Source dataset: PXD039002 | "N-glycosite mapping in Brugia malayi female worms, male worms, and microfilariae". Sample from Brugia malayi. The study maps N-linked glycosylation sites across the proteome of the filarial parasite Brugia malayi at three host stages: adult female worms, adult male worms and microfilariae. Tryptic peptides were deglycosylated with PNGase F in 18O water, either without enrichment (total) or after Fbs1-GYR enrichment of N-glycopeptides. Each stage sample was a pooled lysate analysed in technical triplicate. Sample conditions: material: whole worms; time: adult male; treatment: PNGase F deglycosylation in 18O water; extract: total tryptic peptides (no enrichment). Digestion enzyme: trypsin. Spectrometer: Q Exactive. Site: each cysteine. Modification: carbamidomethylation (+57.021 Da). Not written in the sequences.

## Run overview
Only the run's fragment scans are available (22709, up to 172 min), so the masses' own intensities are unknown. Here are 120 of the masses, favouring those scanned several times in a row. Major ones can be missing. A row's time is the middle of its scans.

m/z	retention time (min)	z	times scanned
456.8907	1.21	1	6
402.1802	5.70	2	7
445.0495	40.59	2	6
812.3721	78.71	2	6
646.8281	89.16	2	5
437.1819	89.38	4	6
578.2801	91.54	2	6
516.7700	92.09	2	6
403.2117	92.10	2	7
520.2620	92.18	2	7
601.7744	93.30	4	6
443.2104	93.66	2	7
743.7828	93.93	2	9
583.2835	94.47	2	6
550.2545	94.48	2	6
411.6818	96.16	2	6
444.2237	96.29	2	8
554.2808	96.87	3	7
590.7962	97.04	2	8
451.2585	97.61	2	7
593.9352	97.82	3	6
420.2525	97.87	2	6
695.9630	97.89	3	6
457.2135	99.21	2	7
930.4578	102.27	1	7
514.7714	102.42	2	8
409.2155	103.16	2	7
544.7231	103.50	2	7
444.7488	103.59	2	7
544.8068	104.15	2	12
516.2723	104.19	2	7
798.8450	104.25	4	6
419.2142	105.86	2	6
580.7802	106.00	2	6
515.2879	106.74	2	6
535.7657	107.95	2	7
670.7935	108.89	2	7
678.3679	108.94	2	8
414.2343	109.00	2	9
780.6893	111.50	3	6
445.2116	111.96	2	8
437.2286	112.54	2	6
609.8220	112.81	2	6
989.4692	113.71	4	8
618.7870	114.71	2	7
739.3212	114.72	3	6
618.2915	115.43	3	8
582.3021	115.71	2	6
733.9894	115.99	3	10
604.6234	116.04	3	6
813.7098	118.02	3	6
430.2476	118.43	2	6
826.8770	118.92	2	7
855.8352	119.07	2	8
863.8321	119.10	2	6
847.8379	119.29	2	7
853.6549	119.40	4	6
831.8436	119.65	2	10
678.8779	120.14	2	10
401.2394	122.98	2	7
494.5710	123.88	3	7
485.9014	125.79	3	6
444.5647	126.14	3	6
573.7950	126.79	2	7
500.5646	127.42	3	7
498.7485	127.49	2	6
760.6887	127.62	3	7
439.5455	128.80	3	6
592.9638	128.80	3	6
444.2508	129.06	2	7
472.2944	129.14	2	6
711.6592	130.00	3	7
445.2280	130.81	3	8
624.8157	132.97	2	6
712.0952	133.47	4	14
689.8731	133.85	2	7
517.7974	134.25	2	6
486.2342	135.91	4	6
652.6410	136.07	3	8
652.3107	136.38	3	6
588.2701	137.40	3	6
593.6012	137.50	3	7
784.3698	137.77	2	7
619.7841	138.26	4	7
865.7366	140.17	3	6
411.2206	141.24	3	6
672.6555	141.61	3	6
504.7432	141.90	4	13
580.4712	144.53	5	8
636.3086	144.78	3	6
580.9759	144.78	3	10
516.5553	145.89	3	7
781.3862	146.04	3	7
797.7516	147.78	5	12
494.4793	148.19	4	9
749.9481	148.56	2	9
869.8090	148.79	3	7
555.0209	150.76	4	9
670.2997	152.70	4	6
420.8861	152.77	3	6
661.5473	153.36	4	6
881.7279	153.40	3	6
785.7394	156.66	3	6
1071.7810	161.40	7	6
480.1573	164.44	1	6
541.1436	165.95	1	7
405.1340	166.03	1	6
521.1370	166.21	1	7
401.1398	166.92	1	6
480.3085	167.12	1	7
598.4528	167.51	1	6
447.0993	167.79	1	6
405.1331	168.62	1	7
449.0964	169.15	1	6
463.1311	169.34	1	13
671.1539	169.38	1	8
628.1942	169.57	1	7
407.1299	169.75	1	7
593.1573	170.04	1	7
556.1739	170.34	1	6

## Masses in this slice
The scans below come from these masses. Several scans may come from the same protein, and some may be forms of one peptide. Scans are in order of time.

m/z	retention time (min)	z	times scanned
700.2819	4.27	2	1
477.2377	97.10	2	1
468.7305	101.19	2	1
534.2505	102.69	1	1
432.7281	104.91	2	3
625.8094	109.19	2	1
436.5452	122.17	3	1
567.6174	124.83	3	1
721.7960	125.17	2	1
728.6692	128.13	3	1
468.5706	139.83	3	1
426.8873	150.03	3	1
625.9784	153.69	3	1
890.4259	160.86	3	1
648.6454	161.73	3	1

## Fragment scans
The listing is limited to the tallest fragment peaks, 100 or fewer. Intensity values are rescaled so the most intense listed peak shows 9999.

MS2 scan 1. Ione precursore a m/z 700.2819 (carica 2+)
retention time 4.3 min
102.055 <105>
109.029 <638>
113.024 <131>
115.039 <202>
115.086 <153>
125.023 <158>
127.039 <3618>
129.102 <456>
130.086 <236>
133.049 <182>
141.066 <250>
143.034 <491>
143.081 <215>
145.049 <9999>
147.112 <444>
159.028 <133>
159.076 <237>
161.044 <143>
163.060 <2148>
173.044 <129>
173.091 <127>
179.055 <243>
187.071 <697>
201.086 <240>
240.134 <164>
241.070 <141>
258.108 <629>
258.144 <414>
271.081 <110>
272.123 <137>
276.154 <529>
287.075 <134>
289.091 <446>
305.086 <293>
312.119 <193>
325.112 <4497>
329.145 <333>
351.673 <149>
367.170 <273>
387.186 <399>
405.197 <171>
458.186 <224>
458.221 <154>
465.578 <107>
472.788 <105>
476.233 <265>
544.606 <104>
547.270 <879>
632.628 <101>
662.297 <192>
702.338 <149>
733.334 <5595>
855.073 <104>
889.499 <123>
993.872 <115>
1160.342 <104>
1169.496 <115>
Candidate peptides: unidentified

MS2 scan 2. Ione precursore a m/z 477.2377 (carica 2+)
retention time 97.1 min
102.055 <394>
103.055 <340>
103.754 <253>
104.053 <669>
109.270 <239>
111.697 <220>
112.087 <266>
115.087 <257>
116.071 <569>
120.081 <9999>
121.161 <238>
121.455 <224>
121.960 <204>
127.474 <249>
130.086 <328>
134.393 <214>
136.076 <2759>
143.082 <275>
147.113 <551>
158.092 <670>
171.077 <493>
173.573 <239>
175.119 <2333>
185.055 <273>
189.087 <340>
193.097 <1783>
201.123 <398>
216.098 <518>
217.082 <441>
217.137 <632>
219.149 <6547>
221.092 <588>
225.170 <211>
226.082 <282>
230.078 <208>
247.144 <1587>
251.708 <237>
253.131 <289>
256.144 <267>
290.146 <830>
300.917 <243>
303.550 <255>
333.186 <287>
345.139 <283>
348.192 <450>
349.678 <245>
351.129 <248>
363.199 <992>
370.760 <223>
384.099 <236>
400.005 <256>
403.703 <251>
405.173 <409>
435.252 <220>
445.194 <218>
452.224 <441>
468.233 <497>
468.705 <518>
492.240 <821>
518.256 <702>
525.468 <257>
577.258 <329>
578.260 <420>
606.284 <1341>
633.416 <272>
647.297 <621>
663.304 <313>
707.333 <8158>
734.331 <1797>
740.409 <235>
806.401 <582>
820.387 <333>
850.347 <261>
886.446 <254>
Candidate peptides:
#1 FVTNESTR: firm, 99%
From: Phospholysine phosphohistidine inorganic pyrophosphate phosphatase (Bm12331, A0A7I4K7B3)
Assigned peaks: 175.119: y1 +R | 363.199: y3 +ST | 492.240: y4 +E | 606.284: y5 +N | 707.333: y6 +T | 806.401: y7 +V | 403.703: y7^2+ | 247.144: b2 +FV | 348.192: b3 +T | 158.092: y1-17 | 219.149: a2 | 468.233: p-18^2+ | 171.077: ST-18 internal | 189.087: ST internal | 201.123: VT internal | 216.098: TN internal | 217.082: ES internal | 345.139: TNE internal | 102.055: Imm-E | 112.087: Imm-R-17 | 120.081: Imm-F

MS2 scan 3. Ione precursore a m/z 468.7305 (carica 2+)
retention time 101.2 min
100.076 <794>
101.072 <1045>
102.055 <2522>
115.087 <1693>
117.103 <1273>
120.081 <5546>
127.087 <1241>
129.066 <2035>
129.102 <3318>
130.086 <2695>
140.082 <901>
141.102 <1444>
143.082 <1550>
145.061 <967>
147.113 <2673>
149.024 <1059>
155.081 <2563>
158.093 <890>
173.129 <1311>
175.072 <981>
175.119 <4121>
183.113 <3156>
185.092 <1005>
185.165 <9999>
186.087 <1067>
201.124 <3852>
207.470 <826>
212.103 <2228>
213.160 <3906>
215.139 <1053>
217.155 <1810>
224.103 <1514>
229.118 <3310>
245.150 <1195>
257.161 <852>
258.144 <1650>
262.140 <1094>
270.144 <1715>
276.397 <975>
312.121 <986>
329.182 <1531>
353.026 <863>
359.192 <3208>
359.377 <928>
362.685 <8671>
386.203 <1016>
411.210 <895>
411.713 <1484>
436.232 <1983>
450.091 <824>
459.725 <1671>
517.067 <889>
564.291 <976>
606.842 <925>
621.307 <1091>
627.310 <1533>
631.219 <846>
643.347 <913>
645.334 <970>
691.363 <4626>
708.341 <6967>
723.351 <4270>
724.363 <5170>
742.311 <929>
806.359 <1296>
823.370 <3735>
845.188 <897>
Candidate peptides:
#1 LDSGQNFR: firm, 99%
From: Sigma non-opioid intracellular receptor 1 (Bm6239, A0A0I9R306)
Assigned peaks: 175.119: y1 +R | 436.232: y3 +NF | 564.291: y4 +Q | 621.307: y5 +G | 708.341: y6 +S | 823.370: y7 +D | 229.118: b2 +LD | 158.093: y1-17 | 201.124: a2 | 459.725: p-18^2+ | 101.072: Imm-Q | 120.081: Imm-F

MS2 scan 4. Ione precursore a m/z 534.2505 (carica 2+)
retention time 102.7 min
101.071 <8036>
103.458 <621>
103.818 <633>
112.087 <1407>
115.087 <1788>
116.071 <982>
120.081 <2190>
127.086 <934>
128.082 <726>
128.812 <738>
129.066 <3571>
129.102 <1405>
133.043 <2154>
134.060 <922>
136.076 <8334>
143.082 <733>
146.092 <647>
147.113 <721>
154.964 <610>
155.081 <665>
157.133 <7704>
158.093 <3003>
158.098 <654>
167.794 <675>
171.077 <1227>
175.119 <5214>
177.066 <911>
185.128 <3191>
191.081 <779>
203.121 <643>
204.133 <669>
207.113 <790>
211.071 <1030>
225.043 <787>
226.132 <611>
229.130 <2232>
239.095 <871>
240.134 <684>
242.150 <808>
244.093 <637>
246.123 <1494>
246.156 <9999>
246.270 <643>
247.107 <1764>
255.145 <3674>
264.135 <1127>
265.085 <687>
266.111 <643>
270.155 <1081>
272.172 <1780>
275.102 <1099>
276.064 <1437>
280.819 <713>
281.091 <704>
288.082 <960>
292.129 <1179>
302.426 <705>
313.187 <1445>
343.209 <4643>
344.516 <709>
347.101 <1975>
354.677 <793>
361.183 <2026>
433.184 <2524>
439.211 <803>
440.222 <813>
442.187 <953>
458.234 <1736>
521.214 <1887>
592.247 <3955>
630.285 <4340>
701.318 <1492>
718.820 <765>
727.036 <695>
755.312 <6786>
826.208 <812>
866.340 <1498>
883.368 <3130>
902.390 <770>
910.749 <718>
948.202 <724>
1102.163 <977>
Candidate peptides:
#1 ALQYACDAR: firm, 99%
From: Phospholysine phosphohistidine inorganic pyrophosphate phosphatase (Bm12331, A0A7I4K7B3)
Assigned peaks: 175.119: y1 +R | 246.156: y2 +A | 361.183: y3 +D | 521.214: y4 +C | 592.247: y5 +A | 755.312: y6 +Y | 883.368: y7 +Q | 442.187: y7^2+ | 185.128: b2 +AL | 313.187: b3 +Q | 158.093: y1-17 | 229.130: y2-17 | 866.340: y7-17 | 433.184: y7-18^2+ | 458.234: b4-18 | 157.133: a2 | 242.150: LQ internal | 264.135: QY-28 internal | 276.064: CD internal | 292.129: QY internal | 347.101: ACD internal | 101.071: Imm-Q | 112.087: Imm-R-17 | 133.043: Imm-C(cam) | 136.076: Imm-Y

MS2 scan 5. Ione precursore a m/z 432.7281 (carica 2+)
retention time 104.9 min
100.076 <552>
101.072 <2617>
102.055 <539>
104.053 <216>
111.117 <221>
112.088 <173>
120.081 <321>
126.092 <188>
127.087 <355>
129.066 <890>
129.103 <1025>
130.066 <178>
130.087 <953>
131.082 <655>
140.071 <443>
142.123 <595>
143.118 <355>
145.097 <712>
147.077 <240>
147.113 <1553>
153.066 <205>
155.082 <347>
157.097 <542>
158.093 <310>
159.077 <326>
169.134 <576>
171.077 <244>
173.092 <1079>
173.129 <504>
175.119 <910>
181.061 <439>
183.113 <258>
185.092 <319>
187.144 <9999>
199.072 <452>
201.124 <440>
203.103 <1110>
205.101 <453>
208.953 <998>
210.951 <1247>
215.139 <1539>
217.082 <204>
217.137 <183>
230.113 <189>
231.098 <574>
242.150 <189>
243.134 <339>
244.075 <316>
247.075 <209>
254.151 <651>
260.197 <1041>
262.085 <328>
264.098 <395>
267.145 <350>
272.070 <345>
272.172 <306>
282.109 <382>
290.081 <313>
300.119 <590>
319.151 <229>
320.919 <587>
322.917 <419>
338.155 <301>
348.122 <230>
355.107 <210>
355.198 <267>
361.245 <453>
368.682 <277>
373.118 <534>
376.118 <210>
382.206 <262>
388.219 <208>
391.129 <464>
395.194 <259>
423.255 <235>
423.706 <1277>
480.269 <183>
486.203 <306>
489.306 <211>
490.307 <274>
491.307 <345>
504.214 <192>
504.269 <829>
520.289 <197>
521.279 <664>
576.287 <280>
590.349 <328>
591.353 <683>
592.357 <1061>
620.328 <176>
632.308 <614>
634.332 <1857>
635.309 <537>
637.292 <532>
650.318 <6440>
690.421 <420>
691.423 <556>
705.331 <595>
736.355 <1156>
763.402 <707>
Candidate peptides:
#1 TIECTIK: firm, 99%
From: Bm8924 (Bm8924, A0A7I4NNF9)
Assigned peaks: 147.113: y1 +K | 260.197: y2 +I | 361.245: y3 +T | 521.279: y4 +C | 650.318: y5 +E | 763.402: y6 +I | 382.206: y6^2+ | 215.139: b2 +TI | 504.214: b4 +EC | 129.103: y1-18 | 130.087: y1-17 | 632.308: y5-18 | 486.203: b4-18 | 187.144: a2 | 373.118: ECT-18 internal | 391.129: ECT internal | 102.055: Imm-E

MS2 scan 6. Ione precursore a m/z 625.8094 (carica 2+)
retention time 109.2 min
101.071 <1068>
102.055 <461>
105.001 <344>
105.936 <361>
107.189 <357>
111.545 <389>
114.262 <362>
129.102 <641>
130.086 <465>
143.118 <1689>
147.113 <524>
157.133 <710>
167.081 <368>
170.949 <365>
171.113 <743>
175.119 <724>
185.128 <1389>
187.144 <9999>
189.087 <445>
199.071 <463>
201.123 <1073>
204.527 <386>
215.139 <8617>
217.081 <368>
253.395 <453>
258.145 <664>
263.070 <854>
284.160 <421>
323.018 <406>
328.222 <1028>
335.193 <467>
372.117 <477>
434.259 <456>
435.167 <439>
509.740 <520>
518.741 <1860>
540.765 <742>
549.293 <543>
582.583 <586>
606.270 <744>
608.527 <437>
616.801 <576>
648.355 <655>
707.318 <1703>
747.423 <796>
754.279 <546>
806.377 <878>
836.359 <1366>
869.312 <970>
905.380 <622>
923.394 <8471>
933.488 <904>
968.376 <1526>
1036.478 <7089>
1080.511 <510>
Candidate peptides:
#1 TLISETSENEK: firm, 99%
From: Bm8924 (Bm8924, A0A7I4NNF9)
Assigned peaks: 147.113: y1 +K | 606.270: y5 | 707.318: y6 +T | 836.359: y7 +E | 923.394: y8 +S | 1036.478: y9 +I | 518.741: y9^2+ | 215.139: b2 +TL | 328.222: b3 +I | 129.102: y1-18 | 130.086: y1-17 | 258.145: y2-18 | 905.380: y8-18 | 509.740: y9-18^2+ | 187.144: a2 | 616.801: p-18^2+ | 189.087: TS internal | 199.071: SE-18 internal | 201.123: IS internal | 217.081: SE internal | 102.055: Imm-E
Further peaks fit a co-eluting peptide: AVM[+15.9949]DAVVDVTSK (2+), giving 171.113: b2 | 335.193: y3 | 434.259: y4 | 648.355: y6 | 747.423: y7 | 933.488: y9

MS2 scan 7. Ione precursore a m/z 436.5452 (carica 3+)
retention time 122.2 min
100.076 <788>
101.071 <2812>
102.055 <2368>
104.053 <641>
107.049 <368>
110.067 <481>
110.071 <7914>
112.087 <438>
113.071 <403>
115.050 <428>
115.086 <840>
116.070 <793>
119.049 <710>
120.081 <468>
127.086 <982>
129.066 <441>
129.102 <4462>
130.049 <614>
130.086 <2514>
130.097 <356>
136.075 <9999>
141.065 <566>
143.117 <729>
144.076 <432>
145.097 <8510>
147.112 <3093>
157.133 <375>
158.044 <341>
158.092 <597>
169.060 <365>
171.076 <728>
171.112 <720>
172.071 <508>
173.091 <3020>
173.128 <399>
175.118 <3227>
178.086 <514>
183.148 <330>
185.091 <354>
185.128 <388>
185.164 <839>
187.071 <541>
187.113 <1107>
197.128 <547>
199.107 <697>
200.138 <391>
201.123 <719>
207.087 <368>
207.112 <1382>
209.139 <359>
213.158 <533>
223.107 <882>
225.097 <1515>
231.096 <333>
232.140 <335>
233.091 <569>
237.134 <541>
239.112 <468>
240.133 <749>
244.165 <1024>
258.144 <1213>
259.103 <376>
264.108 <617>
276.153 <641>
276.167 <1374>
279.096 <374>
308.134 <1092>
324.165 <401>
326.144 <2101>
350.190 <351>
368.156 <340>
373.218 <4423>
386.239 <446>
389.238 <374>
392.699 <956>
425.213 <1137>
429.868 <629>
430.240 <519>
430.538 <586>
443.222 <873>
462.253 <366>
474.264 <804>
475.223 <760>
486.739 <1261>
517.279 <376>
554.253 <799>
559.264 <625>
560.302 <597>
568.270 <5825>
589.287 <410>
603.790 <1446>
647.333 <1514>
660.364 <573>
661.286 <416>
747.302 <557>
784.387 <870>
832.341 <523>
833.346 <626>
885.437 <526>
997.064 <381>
Candidate peptides:
#1 TAYSTHSGNLEK: firm, 99%
From: Sigma non-opioid intracellular receptor 1 (Bm6239, A0A0I9R306)
Assigned peaks: 147.112: y1 +K | 276.153: y2 +E | 389.238: y3 +L | 560.302: y5 +GN | 647.333: y6 +S | 784.387: y7 +H | 392.699: y7^2+ | 885.437: y8 +T | 443.222: y8^2+ | 486.739: y9^2+ +S | 568.270: y10^2+ +Y | 603.790: y11^2+ +A | 173.091: b2 +TA | 661.286: b6 | 129.102: y1-18 | 130.086: y1-17 | 258.144: y2-18 | 559.264: y10-18^2+ | 145.097: a2 | 430.538: p-18^3+ | 144.076: GN-28 internal | 172.071: GN internal | 207.087: HS-18 internal | 225.097: HS internal | 239.112: TH internal | 259.103: SGN internal | 308.134: STH-18 internal | 326.144: STH internal | 102.055: Imm-E | 110.071: Imm-H | 136.075: Imm-Y

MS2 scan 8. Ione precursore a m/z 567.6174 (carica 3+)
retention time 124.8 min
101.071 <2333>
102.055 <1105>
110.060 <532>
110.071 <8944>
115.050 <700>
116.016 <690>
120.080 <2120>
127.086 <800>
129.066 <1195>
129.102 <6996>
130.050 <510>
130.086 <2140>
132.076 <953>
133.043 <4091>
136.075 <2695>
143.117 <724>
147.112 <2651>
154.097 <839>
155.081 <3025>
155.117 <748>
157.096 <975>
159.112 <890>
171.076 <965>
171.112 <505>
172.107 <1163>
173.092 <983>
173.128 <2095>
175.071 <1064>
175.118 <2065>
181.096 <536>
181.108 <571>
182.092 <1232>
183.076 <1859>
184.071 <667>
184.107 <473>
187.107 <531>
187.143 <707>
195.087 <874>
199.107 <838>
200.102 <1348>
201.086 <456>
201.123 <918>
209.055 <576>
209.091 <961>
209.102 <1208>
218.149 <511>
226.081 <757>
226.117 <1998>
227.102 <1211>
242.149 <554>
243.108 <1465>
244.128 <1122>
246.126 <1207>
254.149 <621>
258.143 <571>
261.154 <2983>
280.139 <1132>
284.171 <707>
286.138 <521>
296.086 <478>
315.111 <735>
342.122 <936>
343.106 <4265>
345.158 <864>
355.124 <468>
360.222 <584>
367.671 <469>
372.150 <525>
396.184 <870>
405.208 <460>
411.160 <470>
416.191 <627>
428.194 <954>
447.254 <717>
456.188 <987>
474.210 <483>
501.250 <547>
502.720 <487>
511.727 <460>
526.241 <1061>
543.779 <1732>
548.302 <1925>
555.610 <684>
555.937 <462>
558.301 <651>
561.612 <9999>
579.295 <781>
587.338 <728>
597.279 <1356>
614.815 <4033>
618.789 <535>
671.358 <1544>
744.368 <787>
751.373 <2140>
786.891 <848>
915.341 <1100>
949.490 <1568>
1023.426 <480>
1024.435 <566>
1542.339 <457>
Candidate peptides:
#1 QACIAAHGSSGITSVNK: firm, 99%
From: Sigma non-opioid intracellular receptor 1 (Bm6239, A0A0I9R306)
Assigned peaks: 147.112: y1 +K | 261.154: y2 +N | 360.222: y3 +V | 447.254: y4 +S | 548.302: y5 +T | 949.490: y10 | 543.779: y11^2+ +H | 579.295: y12^2+ +A | 614.815: y13^2+ +A | 671.358: y14^2+ +I | 751.373: y15^2+ +C | 501.250: y15^3+ | 786.891: y16^2+ +A | 200.102: b2 +QA | 129.102: y1-18 | 130.086: y1-17 | 244.128: y2-17 | 182.092: b2-18 | 183.076: b2-17 | 342.122: b3-18 | 343.106: b3-17 | 456.188: b4-17 | 526.241: b5-18 | 597.279: b6-18 | 367.671: b7-18^2+ | 396.184: b8-18^2+ | 1023.426: b11-17 | 511.727: b11-18^2+ | 618.789: b13-18^2+ | 101.071: a1 | 172.107: a2 | 561.612: p-18^3+ | 143.117: GI-28 internal | 159.112: SV-28 internal | 171.112: GI internal | 175.071: SS internal | 181.108: AH-28 internal | 187.107: SV internal | 195.087: HG internal | 209.102: AH internal | 258.143: SGI internal | 280.139: AAH internal | 345.158: ACI internal | 416.191: ACIA internal | 110.071: Imm-H | 133.043: Imm-C(cam) | 1024.435: b11-17 13C

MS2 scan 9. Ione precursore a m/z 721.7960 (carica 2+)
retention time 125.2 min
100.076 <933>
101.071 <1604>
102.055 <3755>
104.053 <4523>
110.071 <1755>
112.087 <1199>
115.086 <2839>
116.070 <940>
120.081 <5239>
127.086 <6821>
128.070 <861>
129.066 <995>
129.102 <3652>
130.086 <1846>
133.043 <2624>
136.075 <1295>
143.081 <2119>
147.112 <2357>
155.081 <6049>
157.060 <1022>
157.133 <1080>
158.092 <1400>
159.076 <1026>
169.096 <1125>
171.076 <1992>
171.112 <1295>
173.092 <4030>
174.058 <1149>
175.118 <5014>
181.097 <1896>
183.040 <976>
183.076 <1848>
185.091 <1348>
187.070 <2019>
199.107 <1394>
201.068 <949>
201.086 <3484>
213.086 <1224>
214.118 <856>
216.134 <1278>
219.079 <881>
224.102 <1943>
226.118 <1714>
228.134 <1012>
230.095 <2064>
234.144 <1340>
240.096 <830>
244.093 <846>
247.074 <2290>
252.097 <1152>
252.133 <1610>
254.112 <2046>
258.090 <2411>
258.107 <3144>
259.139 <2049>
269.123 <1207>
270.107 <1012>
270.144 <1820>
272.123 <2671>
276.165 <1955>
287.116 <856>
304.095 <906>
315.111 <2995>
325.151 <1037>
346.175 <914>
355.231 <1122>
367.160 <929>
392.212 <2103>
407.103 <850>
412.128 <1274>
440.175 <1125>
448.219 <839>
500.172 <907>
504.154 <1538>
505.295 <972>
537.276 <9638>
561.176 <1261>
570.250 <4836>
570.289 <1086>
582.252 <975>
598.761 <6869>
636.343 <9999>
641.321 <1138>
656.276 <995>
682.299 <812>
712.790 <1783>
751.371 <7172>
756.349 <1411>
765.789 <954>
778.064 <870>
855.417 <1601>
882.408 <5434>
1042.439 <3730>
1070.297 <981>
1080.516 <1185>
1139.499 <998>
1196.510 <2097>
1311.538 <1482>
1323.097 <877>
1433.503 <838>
Candidate peptides:
#1 MDGPCMDVGGFTR: firm, 99%
From: Phospholysine phosphohistidine inorganic pyrophosphate phosphatase (Bm12331, A0A7I4K7B3)
Assigned peaks: 175.118: y1 +R | 276.165: y2 +T | 537.276: y5 +GGF | 636.343: y6 +V | 751.371: y7 +D | 882.408: y8 +M | 1042.439: y9 +C | 1139.499: y10 +P | 570.250: y10^2+ | 1196.510: y11 +G | 598.761: y11^2+ | 1311.538: y12 +D | 656.276: y12^2+ | 247.074: b2 +MD | 304.095: b3 +G | 561.176: b5 +PC | 158.092: y1-17 | 259.139: y2-17 | 219.079: a2 | 712.790: p-18^2+ | 214.118: VGG internal | 270.107: DGP internal | 272.123: DVG internal | 315.111: GPC internal | 407.103: CMD internal | 504.154: PCMD internal | 104.053: Imm-M | 112.087: Imm-R-17 | 120.081: Imm-F | 133.043: Imm-C(cam)

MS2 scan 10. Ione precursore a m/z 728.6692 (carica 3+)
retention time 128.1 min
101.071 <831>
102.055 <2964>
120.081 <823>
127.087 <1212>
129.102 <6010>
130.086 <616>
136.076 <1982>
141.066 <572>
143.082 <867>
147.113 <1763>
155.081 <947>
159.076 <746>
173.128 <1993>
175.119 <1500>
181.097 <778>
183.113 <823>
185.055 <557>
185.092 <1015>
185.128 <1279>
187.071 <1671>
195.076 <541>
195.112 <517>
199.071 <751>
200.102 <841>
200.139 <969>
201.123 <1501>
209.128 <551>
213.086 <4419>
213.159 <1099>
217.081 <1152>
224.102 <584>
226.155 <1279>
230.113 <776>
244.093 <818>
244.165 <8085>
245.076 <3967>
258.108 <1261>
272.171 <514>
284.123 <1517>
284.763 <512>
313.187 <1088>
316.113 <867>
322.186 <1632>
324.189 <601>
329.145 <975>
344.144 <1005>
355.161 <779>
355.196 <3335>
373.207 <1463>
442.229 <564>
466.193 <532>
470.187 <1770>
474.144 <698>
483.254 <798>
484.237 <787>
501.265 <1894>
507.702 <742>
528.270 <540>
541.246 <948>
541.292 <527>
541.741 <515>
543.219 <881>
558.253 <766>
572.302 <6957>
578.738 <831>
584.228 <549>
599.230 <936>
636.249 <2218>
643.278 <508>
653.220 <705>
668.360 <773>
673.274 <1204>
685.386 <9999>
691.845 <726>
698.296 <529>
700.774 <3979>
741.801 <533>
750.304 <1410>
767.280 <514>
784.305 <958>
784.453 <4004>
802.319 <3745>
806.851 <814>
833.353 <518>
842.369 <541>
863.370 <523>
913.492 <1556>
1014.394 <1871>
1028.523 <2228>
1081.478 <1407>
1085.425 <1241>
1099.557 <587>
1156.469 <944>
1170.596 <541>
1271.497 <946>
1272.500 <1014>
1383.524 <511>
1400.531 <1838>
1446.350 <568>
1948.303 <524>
Candidate peptides:
#1 AKNEDDEPDAADEVLAQEPK: firm, 99%
From: eEF-1B gamma (bma-eef-1g, A0A1P6BXP9)
Assigned peaks: 147.113: y1 +K | 244.165: y2 +P | 373.207: y3 +E | 501.265: y4 +Q | 572.302: y5 +A | 685.386: y6 +L | 784.453: y7 +V | 913.492: y8 +E | 1028.523: y9 +D | 1099.557: y10 +A | 1170.596: y11 +A | 691.845: y13^2+ +PD | 200.139: b2 +AK | 558.253: b5 +NED | 673.274: b6 +D | 802.319: b7 +E | 1014.394: b9 +PD | 507.702: b9^2+ | 1085.425: b10 +A | 543.219: b10^2+ | 1156.469: b11 +A | 578.738: b11^2+ | 1271.497: b12 +D | 636.249: b12^2+ | 1400.531: b13 +E | 700.774: b13^2+ | 750.304: b14^2+ +V | 806.851: b15^2+ +L | 842.369: b16^2+ +A | 129.102: y1-18 | 130.086: y1-17 | 226.155: y2-18 | 355.196: y3-18 | 483.254: y4-18 | 484.237: y4-17 | 668.360: y6-17 | 183.113: b2-17 | 784.305: b7-18 | 1383.524: b13-17 | 741.801: b14-17^2+ | 833.353: b16-18^2+ | 143.082: AA internal | 159.076: DA-28 internal | 185.092: PD-28 internal | 185.128: LA internal | 187.071: DA internal | 200.102: AQ internal | 213.086: PD internal | 213.159: VL internal | 217.081: ED-28 internal | 230.113: QE-28 internal | 244.093: NE internal | 245.076: ED internal | 258.108: QE internal | 284.123: PDA internal | 313.187: LAQ internal | 316.113: ADE internal | 329.145: AQE internal | 344.144: DEV internal | 355.161: QEP internal | 442.229: LAQE internal | 470.187: PDAAD internal | 474.144: NEDD internal | 599.230: PDAADE internal | 101.071: Imm-Q | 102.055: Imm-E | 1272.500: b12 13C

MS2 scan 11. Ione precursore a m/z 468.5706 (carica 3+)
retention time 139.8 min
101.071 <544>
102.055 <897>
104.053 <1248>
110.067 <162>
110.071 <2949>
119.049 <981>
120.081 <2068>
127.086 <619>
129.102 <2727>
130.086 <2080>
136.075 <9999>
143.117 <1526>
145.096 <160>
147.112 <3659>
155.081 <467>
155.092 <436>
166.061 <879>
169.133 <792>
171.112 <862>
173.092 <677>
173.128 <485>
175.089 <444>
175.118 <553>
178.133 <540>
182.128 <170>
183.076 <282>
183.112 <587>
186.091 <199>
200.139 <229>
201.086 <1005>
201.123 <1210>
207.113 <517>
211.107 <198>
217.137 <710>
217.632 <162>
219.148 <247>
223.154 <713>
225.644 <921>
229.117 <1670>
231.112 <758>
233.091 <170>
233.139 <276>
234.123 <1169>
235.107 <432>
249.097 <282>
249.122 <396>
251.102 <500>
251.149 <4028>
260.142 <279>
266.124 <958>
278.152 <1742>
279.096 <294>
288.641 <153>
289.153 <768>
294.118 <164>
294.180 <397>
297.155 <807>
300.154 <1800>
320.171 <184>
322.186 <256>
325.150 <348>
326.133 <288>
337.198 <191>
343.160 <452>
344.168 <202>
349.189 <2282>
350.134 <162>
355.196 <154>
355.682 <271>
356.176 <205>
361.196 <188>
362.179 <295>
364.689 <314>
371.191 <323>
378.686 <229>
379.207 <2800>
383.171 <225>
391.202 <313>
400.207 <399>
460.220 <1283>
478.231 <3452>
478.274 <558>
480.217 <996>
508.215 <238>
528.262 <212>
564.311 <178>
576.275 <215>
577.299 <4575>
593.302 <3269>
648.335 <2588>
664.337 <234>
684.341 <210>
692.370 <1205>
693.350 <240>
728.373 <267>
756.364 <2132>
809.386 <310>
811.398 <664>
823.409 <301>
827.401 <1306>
Candidate peptides:
#1 LHQVDYAVEAMK: firm, 99%
From: Proteasome subunit alpha type (bma-pas-6, A0A0K0J8C5)
Assigned peaks: 147.112: y1 +K | 278.152: y2 +M | 349.189: y3 +A | 478.231: y4 +E | 577.299: y5 +V | 289.153: y5^2+ | 648.335: y6 +A | 811.398: y7 +Y | 251.149: b2 +LH | 379.207: b3 +Q | 478.274: b4 +V | 593.302: b5 +D | 297.155: b5^2+ | 756.364: b6 +Y | 378.686: b6^2+ | 827.401: b7 +A | 528.262: b9^2+ +VE | 129.102: y1-18 | 130.086: y1-17 | 260.142: y2-18 | 460.220: y4-18 | 233.139: b2-18 | 361.196: b3-18 | 362.179: b3-17 | 576.275: b5-17 | 288.641: b5-17^2+ | 809.386: b7-18 | 223.154: a2 | 728.373: a6 | 143.117: AV-28 internal | 171.112: AV internal | 173.092: EA-28 internal | 183.076: EA-18 internal | 201.086: EA internal | 201.123: VE-28 internal | 207.113: YA-28 internal | 211.107: VE-18 internal | 229.117: VE internal | 235.107: YA internal | 251.102: DY-28 internal | 266.124: HQ internal | 279.096: DY internal | 300.154: AVE internal | 343.160: QVD internal | 350.134: DYA internal | 371.191: AVEA internal | 480.217: HQVD internal | 101.071: Imm-Q | 102.055: Imm-E | 104.053: Imm-M | 110.071: Imm-H | 136.075: Imm-Y

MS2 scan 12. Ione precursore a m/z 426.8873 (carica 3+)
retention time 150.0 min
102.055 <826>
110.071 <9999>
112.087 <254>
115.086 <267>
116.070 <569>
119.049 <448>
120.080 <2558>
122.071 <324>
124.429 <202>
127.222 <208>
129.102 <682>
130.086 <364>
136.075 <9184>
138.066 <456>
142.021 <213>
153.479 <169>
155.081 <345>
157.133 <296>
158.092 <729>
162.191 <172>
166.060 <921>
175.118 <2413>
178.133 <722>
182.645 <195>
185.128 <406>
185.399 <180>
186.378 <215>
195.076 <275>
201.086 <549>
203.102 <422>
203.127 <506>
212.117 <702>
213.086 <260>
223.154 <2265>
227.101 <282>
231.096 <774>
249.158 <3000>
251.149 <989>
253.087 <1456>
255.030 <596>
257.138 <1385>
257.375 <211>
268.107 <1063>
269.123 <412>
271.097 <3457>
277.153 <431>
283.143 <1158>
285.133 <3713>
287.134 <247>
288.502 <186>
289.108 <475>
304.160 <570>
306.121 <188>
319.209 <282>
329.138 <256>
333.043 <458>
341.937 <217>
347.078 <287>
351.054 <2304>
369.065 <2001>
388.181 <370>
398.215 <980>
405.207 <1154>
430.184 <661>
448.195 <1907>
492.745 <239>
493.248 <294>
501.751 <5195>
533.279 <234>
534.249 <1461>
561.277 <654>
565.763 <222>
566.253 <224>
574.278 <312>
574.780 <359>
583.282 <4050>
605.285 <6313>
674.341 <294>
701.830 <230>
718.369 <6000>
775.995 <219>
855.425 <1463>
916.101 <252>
Candidate peptides:
#1 LYFHIAETER: firm, 99%
From: Bm6940 (Bm6940, A0A0J9XZE2)
Assigned peaks: 175.118: y1 +R | 304.160: y2 +E | 405.207: y3 +T | 534.249: y4 +E | 605.285: y5 +A | 718.369: y6 +I | 855.425: y7 +H | 501.751: y8^2+ +F | 583.282: y9^2+ +Y | 277.153: b2 +LY | 561.277: b4 +FH | 158.092: y1-17 | 287.134: y2-17 | 388.181: y3-17 | 492.745: y8-18^2+ | 574.278: y9-18^2+ | 249.158: a2 | 157.133: IA-28 internal | 185.128: IA internal | 201.086: AE internal | 203.102: ET-28 internal | 213.086: ET-18 internal | 223.154: HI-28 internal | 231.096: ET internal | 251.149: HI internal | 257.138: FH-28 internal | 285.133: FH internal | 398.215: FHI internal | 448.195: YFH internal | 102.055: Imm-E | 110.071: Imm-H | 112.087: Imm-R-17 | 120.080: Imm-F | 136.075: Imm-Y | 493.248: y8-18^2+ 13C | 574.780: y9-18^2+ 13C

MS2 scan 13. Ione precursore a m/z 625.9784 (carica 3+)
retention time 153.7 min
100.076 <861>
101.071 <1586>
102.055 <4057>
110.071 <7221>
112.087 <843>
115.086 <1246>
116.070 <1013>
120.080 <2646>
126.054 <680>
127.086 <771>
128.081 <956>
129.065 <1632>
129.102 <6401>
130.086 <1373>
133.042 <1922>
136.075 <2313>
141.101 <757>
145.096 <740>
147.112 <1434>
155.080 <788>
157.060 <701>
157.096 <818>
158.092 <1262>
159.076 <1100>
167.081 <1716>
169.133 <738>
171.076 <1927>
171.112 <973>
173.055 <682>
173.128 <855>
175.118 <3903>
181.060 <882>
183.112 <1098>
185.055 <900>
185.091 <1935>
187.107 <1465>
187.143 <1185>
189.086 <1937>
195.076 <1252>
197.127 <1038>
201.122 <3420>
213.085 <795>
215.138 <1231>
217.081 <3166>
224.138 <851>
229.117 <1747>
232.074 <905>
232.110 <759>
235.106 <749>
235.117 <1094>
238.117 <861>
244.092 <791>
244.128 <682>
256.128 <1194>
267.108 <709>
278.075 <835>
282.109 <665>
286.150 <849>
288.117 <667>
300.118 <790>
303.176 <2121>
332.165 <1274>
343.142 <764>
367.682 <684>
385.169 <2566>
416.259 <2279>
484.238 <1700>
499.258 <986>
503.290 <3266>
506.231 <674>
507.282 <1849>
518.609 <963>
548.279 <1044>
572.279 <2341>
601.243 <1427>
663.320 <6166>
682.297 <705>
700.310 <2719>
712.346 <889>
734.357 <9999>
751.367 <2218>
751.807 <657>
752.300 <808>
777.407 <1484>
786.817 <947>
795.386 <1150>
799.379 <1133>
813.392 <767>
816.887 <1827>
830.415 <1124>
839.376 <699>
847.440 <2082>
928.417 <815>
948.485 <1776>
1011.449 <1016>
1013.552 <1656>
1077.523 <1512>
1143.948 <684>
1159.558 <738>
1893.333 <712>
Candidate peptides:
#1 TDPSAEVVETLACSIGAR: firm, 99%
From: Proteasome subunit alpha type (bma-pas-6, A0A0K0J8C5)
Assigned peaks: 175.118: y1 +R | 303.176: y3 +GA | 416.259: y4 +I | 503.290: y5 +S | 663.320: y6 +C | 332.165: y6^2+ | 734.357: y7 +A | 367.682: y7^2+ | 847.440: y8 +L | 948.485: y9 +T | 1077.523: y10 +E | 830.415: y16^2+ | 217.081: b2 +TD | 601.243: b6 | 700.310: b7 +V | 799.379: b8 +V | 928.417: b9 +E | 158.092: y1-17 | 286.150: y3-17 | 682.297: b7-18 | 1011.449: b10-18 | 189.086: a2 | 238.117: PSA-18 internal | 256.128: PSA internal | 282.109: DPS-18 internal | 288.117: SAE internal | 300.118: DPS internal | 385.169: PSAE internal | 484.238: PSAEV internal | 102.055: Imm-E | 112.087: Imm-R-17 | 133.042: Imm-C(cam)

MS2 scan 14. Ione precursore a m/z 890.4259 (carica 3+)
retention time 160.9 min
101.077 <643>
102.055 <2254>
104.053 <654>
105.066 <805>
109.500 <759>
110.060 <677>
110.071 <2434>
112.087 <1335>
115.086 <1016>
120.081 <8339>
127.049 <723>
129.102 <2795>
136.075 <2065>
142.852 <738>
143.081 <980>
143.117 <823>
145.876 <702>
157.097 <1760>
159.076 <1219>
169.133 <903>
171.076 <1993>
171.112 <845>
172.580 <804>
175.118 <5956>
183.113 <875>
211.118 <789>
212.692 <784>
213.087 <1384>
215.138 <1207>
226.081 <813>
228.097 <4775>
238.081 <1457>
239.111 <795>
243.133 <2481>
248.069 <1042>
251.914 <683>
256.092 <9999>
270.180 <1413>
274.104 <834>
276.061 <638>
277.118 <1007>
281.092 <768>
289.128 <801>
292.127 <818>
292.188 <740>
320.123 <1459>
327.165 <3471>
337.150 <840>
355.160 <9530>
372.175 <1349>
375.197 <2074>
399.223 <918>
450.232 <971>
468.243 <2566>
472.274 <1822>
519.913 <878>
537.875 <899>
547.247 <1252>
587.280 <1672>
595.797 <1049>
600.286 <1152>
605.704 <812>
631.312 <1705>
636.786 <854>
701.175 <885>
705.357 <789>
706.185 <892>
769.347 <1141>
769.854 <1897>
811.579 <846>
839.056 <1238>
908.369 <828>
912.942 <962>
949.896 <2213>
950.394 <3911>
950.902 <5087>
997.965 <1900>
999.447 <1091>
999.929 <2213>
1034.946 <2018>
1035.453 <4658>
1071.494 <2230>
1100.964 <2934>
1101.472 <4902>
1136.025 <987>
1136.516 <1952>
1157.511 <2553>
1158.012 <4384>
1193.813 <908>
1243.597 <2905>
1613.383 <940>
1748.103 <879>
Candidate peptides:
#1 GVLEEFGDLNTNHPNCVLLGDAER: good, 90%
From: Phospholysine phosphohistidine inorganic pyrophosphate phosphatase (Bm12331, A0A7I4K7B3)
Assigned peaks: 175.118: y1 +R | 375.197: y3 +AE | 547.247: y5 +GD | 1243.597: y11 | 997.965: y18^2+ | 1071.494: y19^2+ +F | 1136.025: y20^2+ +E | 157.097: b2 +GV | 270.180: b3 +L | 399.223: b4 +E | 129.102: a2 | 320.123: FGD internal | 372.175: LEE internal | 102.055: Imm-E | 110.071: Imm-H | 112.087: Imm-R-17 | 120.081: Imm-F

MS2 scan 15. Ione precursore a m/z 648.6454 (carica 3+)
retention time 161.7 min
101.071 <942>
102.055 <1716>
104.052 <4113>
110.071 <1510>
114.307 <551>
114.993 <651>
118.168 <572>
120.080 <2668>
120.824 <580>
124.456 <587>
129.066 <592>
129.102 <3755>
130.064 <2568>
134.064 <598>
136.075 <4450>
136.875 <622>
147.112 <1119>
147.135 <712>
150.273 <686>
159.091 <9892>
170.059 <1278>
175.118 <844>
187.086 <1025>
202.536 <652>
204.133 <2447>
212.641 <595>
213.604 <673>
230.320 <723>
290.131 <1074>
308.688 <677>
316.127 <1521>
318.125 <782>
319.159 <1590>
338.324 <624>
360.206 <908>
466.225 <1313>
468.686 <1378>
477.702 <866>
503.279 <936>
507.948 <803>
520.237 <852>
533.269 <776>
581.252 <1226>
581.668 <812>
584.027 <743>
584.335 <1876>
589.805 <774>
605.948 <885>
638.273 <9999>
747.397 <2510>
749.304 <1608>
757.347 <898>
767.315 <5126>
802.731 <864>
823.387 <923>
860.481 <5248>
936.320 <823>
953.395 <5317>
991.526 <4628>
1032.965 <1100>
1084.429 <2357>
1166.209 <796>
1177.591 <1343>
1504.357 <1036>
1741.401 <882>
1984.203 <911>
Candidate peptides:
#1 KLVNEYLMWEGDFDGK: firm, 99%
From: eEF-1B gamma (bma-eef-1g, A0A1P6BXP9)
Assigned peaks: 147.112: y1 +K | 204.133: y2 +G | 319.159: y3 +D | 466.225: y4 +F | 581.252: y5 +D | 638.273: y6 +G | 767.315: y7 +E | 953.395: y8 +W | 1084.429: y9 +M | 584.335: b5 | 747.397: b6 +Y | 860.481: b7 +L | 991.526: b8 +M | 1177.591: b9 +W | 129.102: y1-18 | 749.304: y7-18 | 468.686: y8-17^2+ | 290.131: MW-28 internal | 316.127: WE internal | 318.125: MW internal | 520.237: NEYL internal | 102.055: Imm-E | 104.052: Imm-M | 120.080: Imm-F | 136.075: Imm-Y | 159.091: Imm-W

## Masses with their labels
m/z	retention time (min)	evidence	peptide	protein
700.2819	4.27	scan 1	unlabelled	-
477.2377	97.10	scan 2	FVTNESTR	Phospholysine phosphohistidine inorganic pyrophosphate phosphatase (A0A7I4K7B3)
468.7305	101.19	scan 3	LDSGQNFR	Sigma non-opioid intracellular receptor 1 (A0A0I9R306)
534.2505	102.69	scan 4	ALQYACDAR	Phospholysine phosphohistidine inorganic pyrophosphate phosphatase (A0A7I4K7B3)
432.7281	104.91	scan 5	TIECTIK	Bm8924 (A0A7I4NNF9)
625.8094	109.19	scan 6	TLISETSENEK	Bm8924 (A0A7I4NNF9)
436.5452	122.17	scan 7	TAYSTHSGNLEK	Sigma non-opioid intracellular receptor 1 (A0A0I9R306)
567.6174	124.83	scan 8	QACIAAHGSSGITSVNK	Sigma non-opioid intracellular receptor 1 (A0A0I9R306)
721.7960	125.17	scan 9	MDGPCMDVGGFTR	Phospholysine phosphohistidine inorganic pyrophosphate phosphatase (A0A7I4K7B3)
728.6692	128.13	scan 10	AKNEDDEPDAADEVLAQEPK	bma-eef-1g
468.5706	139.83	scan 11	LHQVDYAVEAMK	bma-pas-6
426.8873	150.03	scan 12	LYFHIAETER	Bm6940 (A0A0J9XZE2)
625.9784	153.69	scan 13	TDPSAEVVETLACSIGAR	bma-pas-6
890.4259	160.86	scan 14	GVLEEFGDLNTNHPNCVLLGDAER	Phospholysine phosphohistidine inorganic pyrophosphate phosphatase (A0A7I4K7B3)
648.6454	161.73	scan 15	KLVNEYLMWEGDFDGK	bma-eef-1g

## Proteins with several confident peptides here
- Scans 2, 4, 9 and 14: 4 peptides of Phospholysine phosphohistidine inorganic pyrophosphate phosphatase (Bm12331, A0A7I4K7B3). These scans cover residues 49-56, 102-125 and 159-180 of its 266 residues.
- Scans 3, 7 and 8: 3 peptides of Sigma non-opioid intracellular receptor 1 (Bm6239, A0A0I9R306). These scans cover residues 72-88 and 161-180 of its 260 residues.
- Scans 5 and 6: 2 peptides of Bm8924 (Bm8924, A0A7I4NNF9). These scans cover residues 159-165 and 247-257 of its 499 residues.
- Scans 10 and 15: 2 peptides of eEF-1B gamma (bma-eef-1g, A0A1P6BXP9). These scans cover residues 244-263 and 399-414 of its 423 residues.
- Scans 11 and 13: 2 peptides of Proteasome subunit alpha type (bma-pas-6, A0A0K0J8C5). These scans cover residues 19-30 and 147-164 of its 259 residues.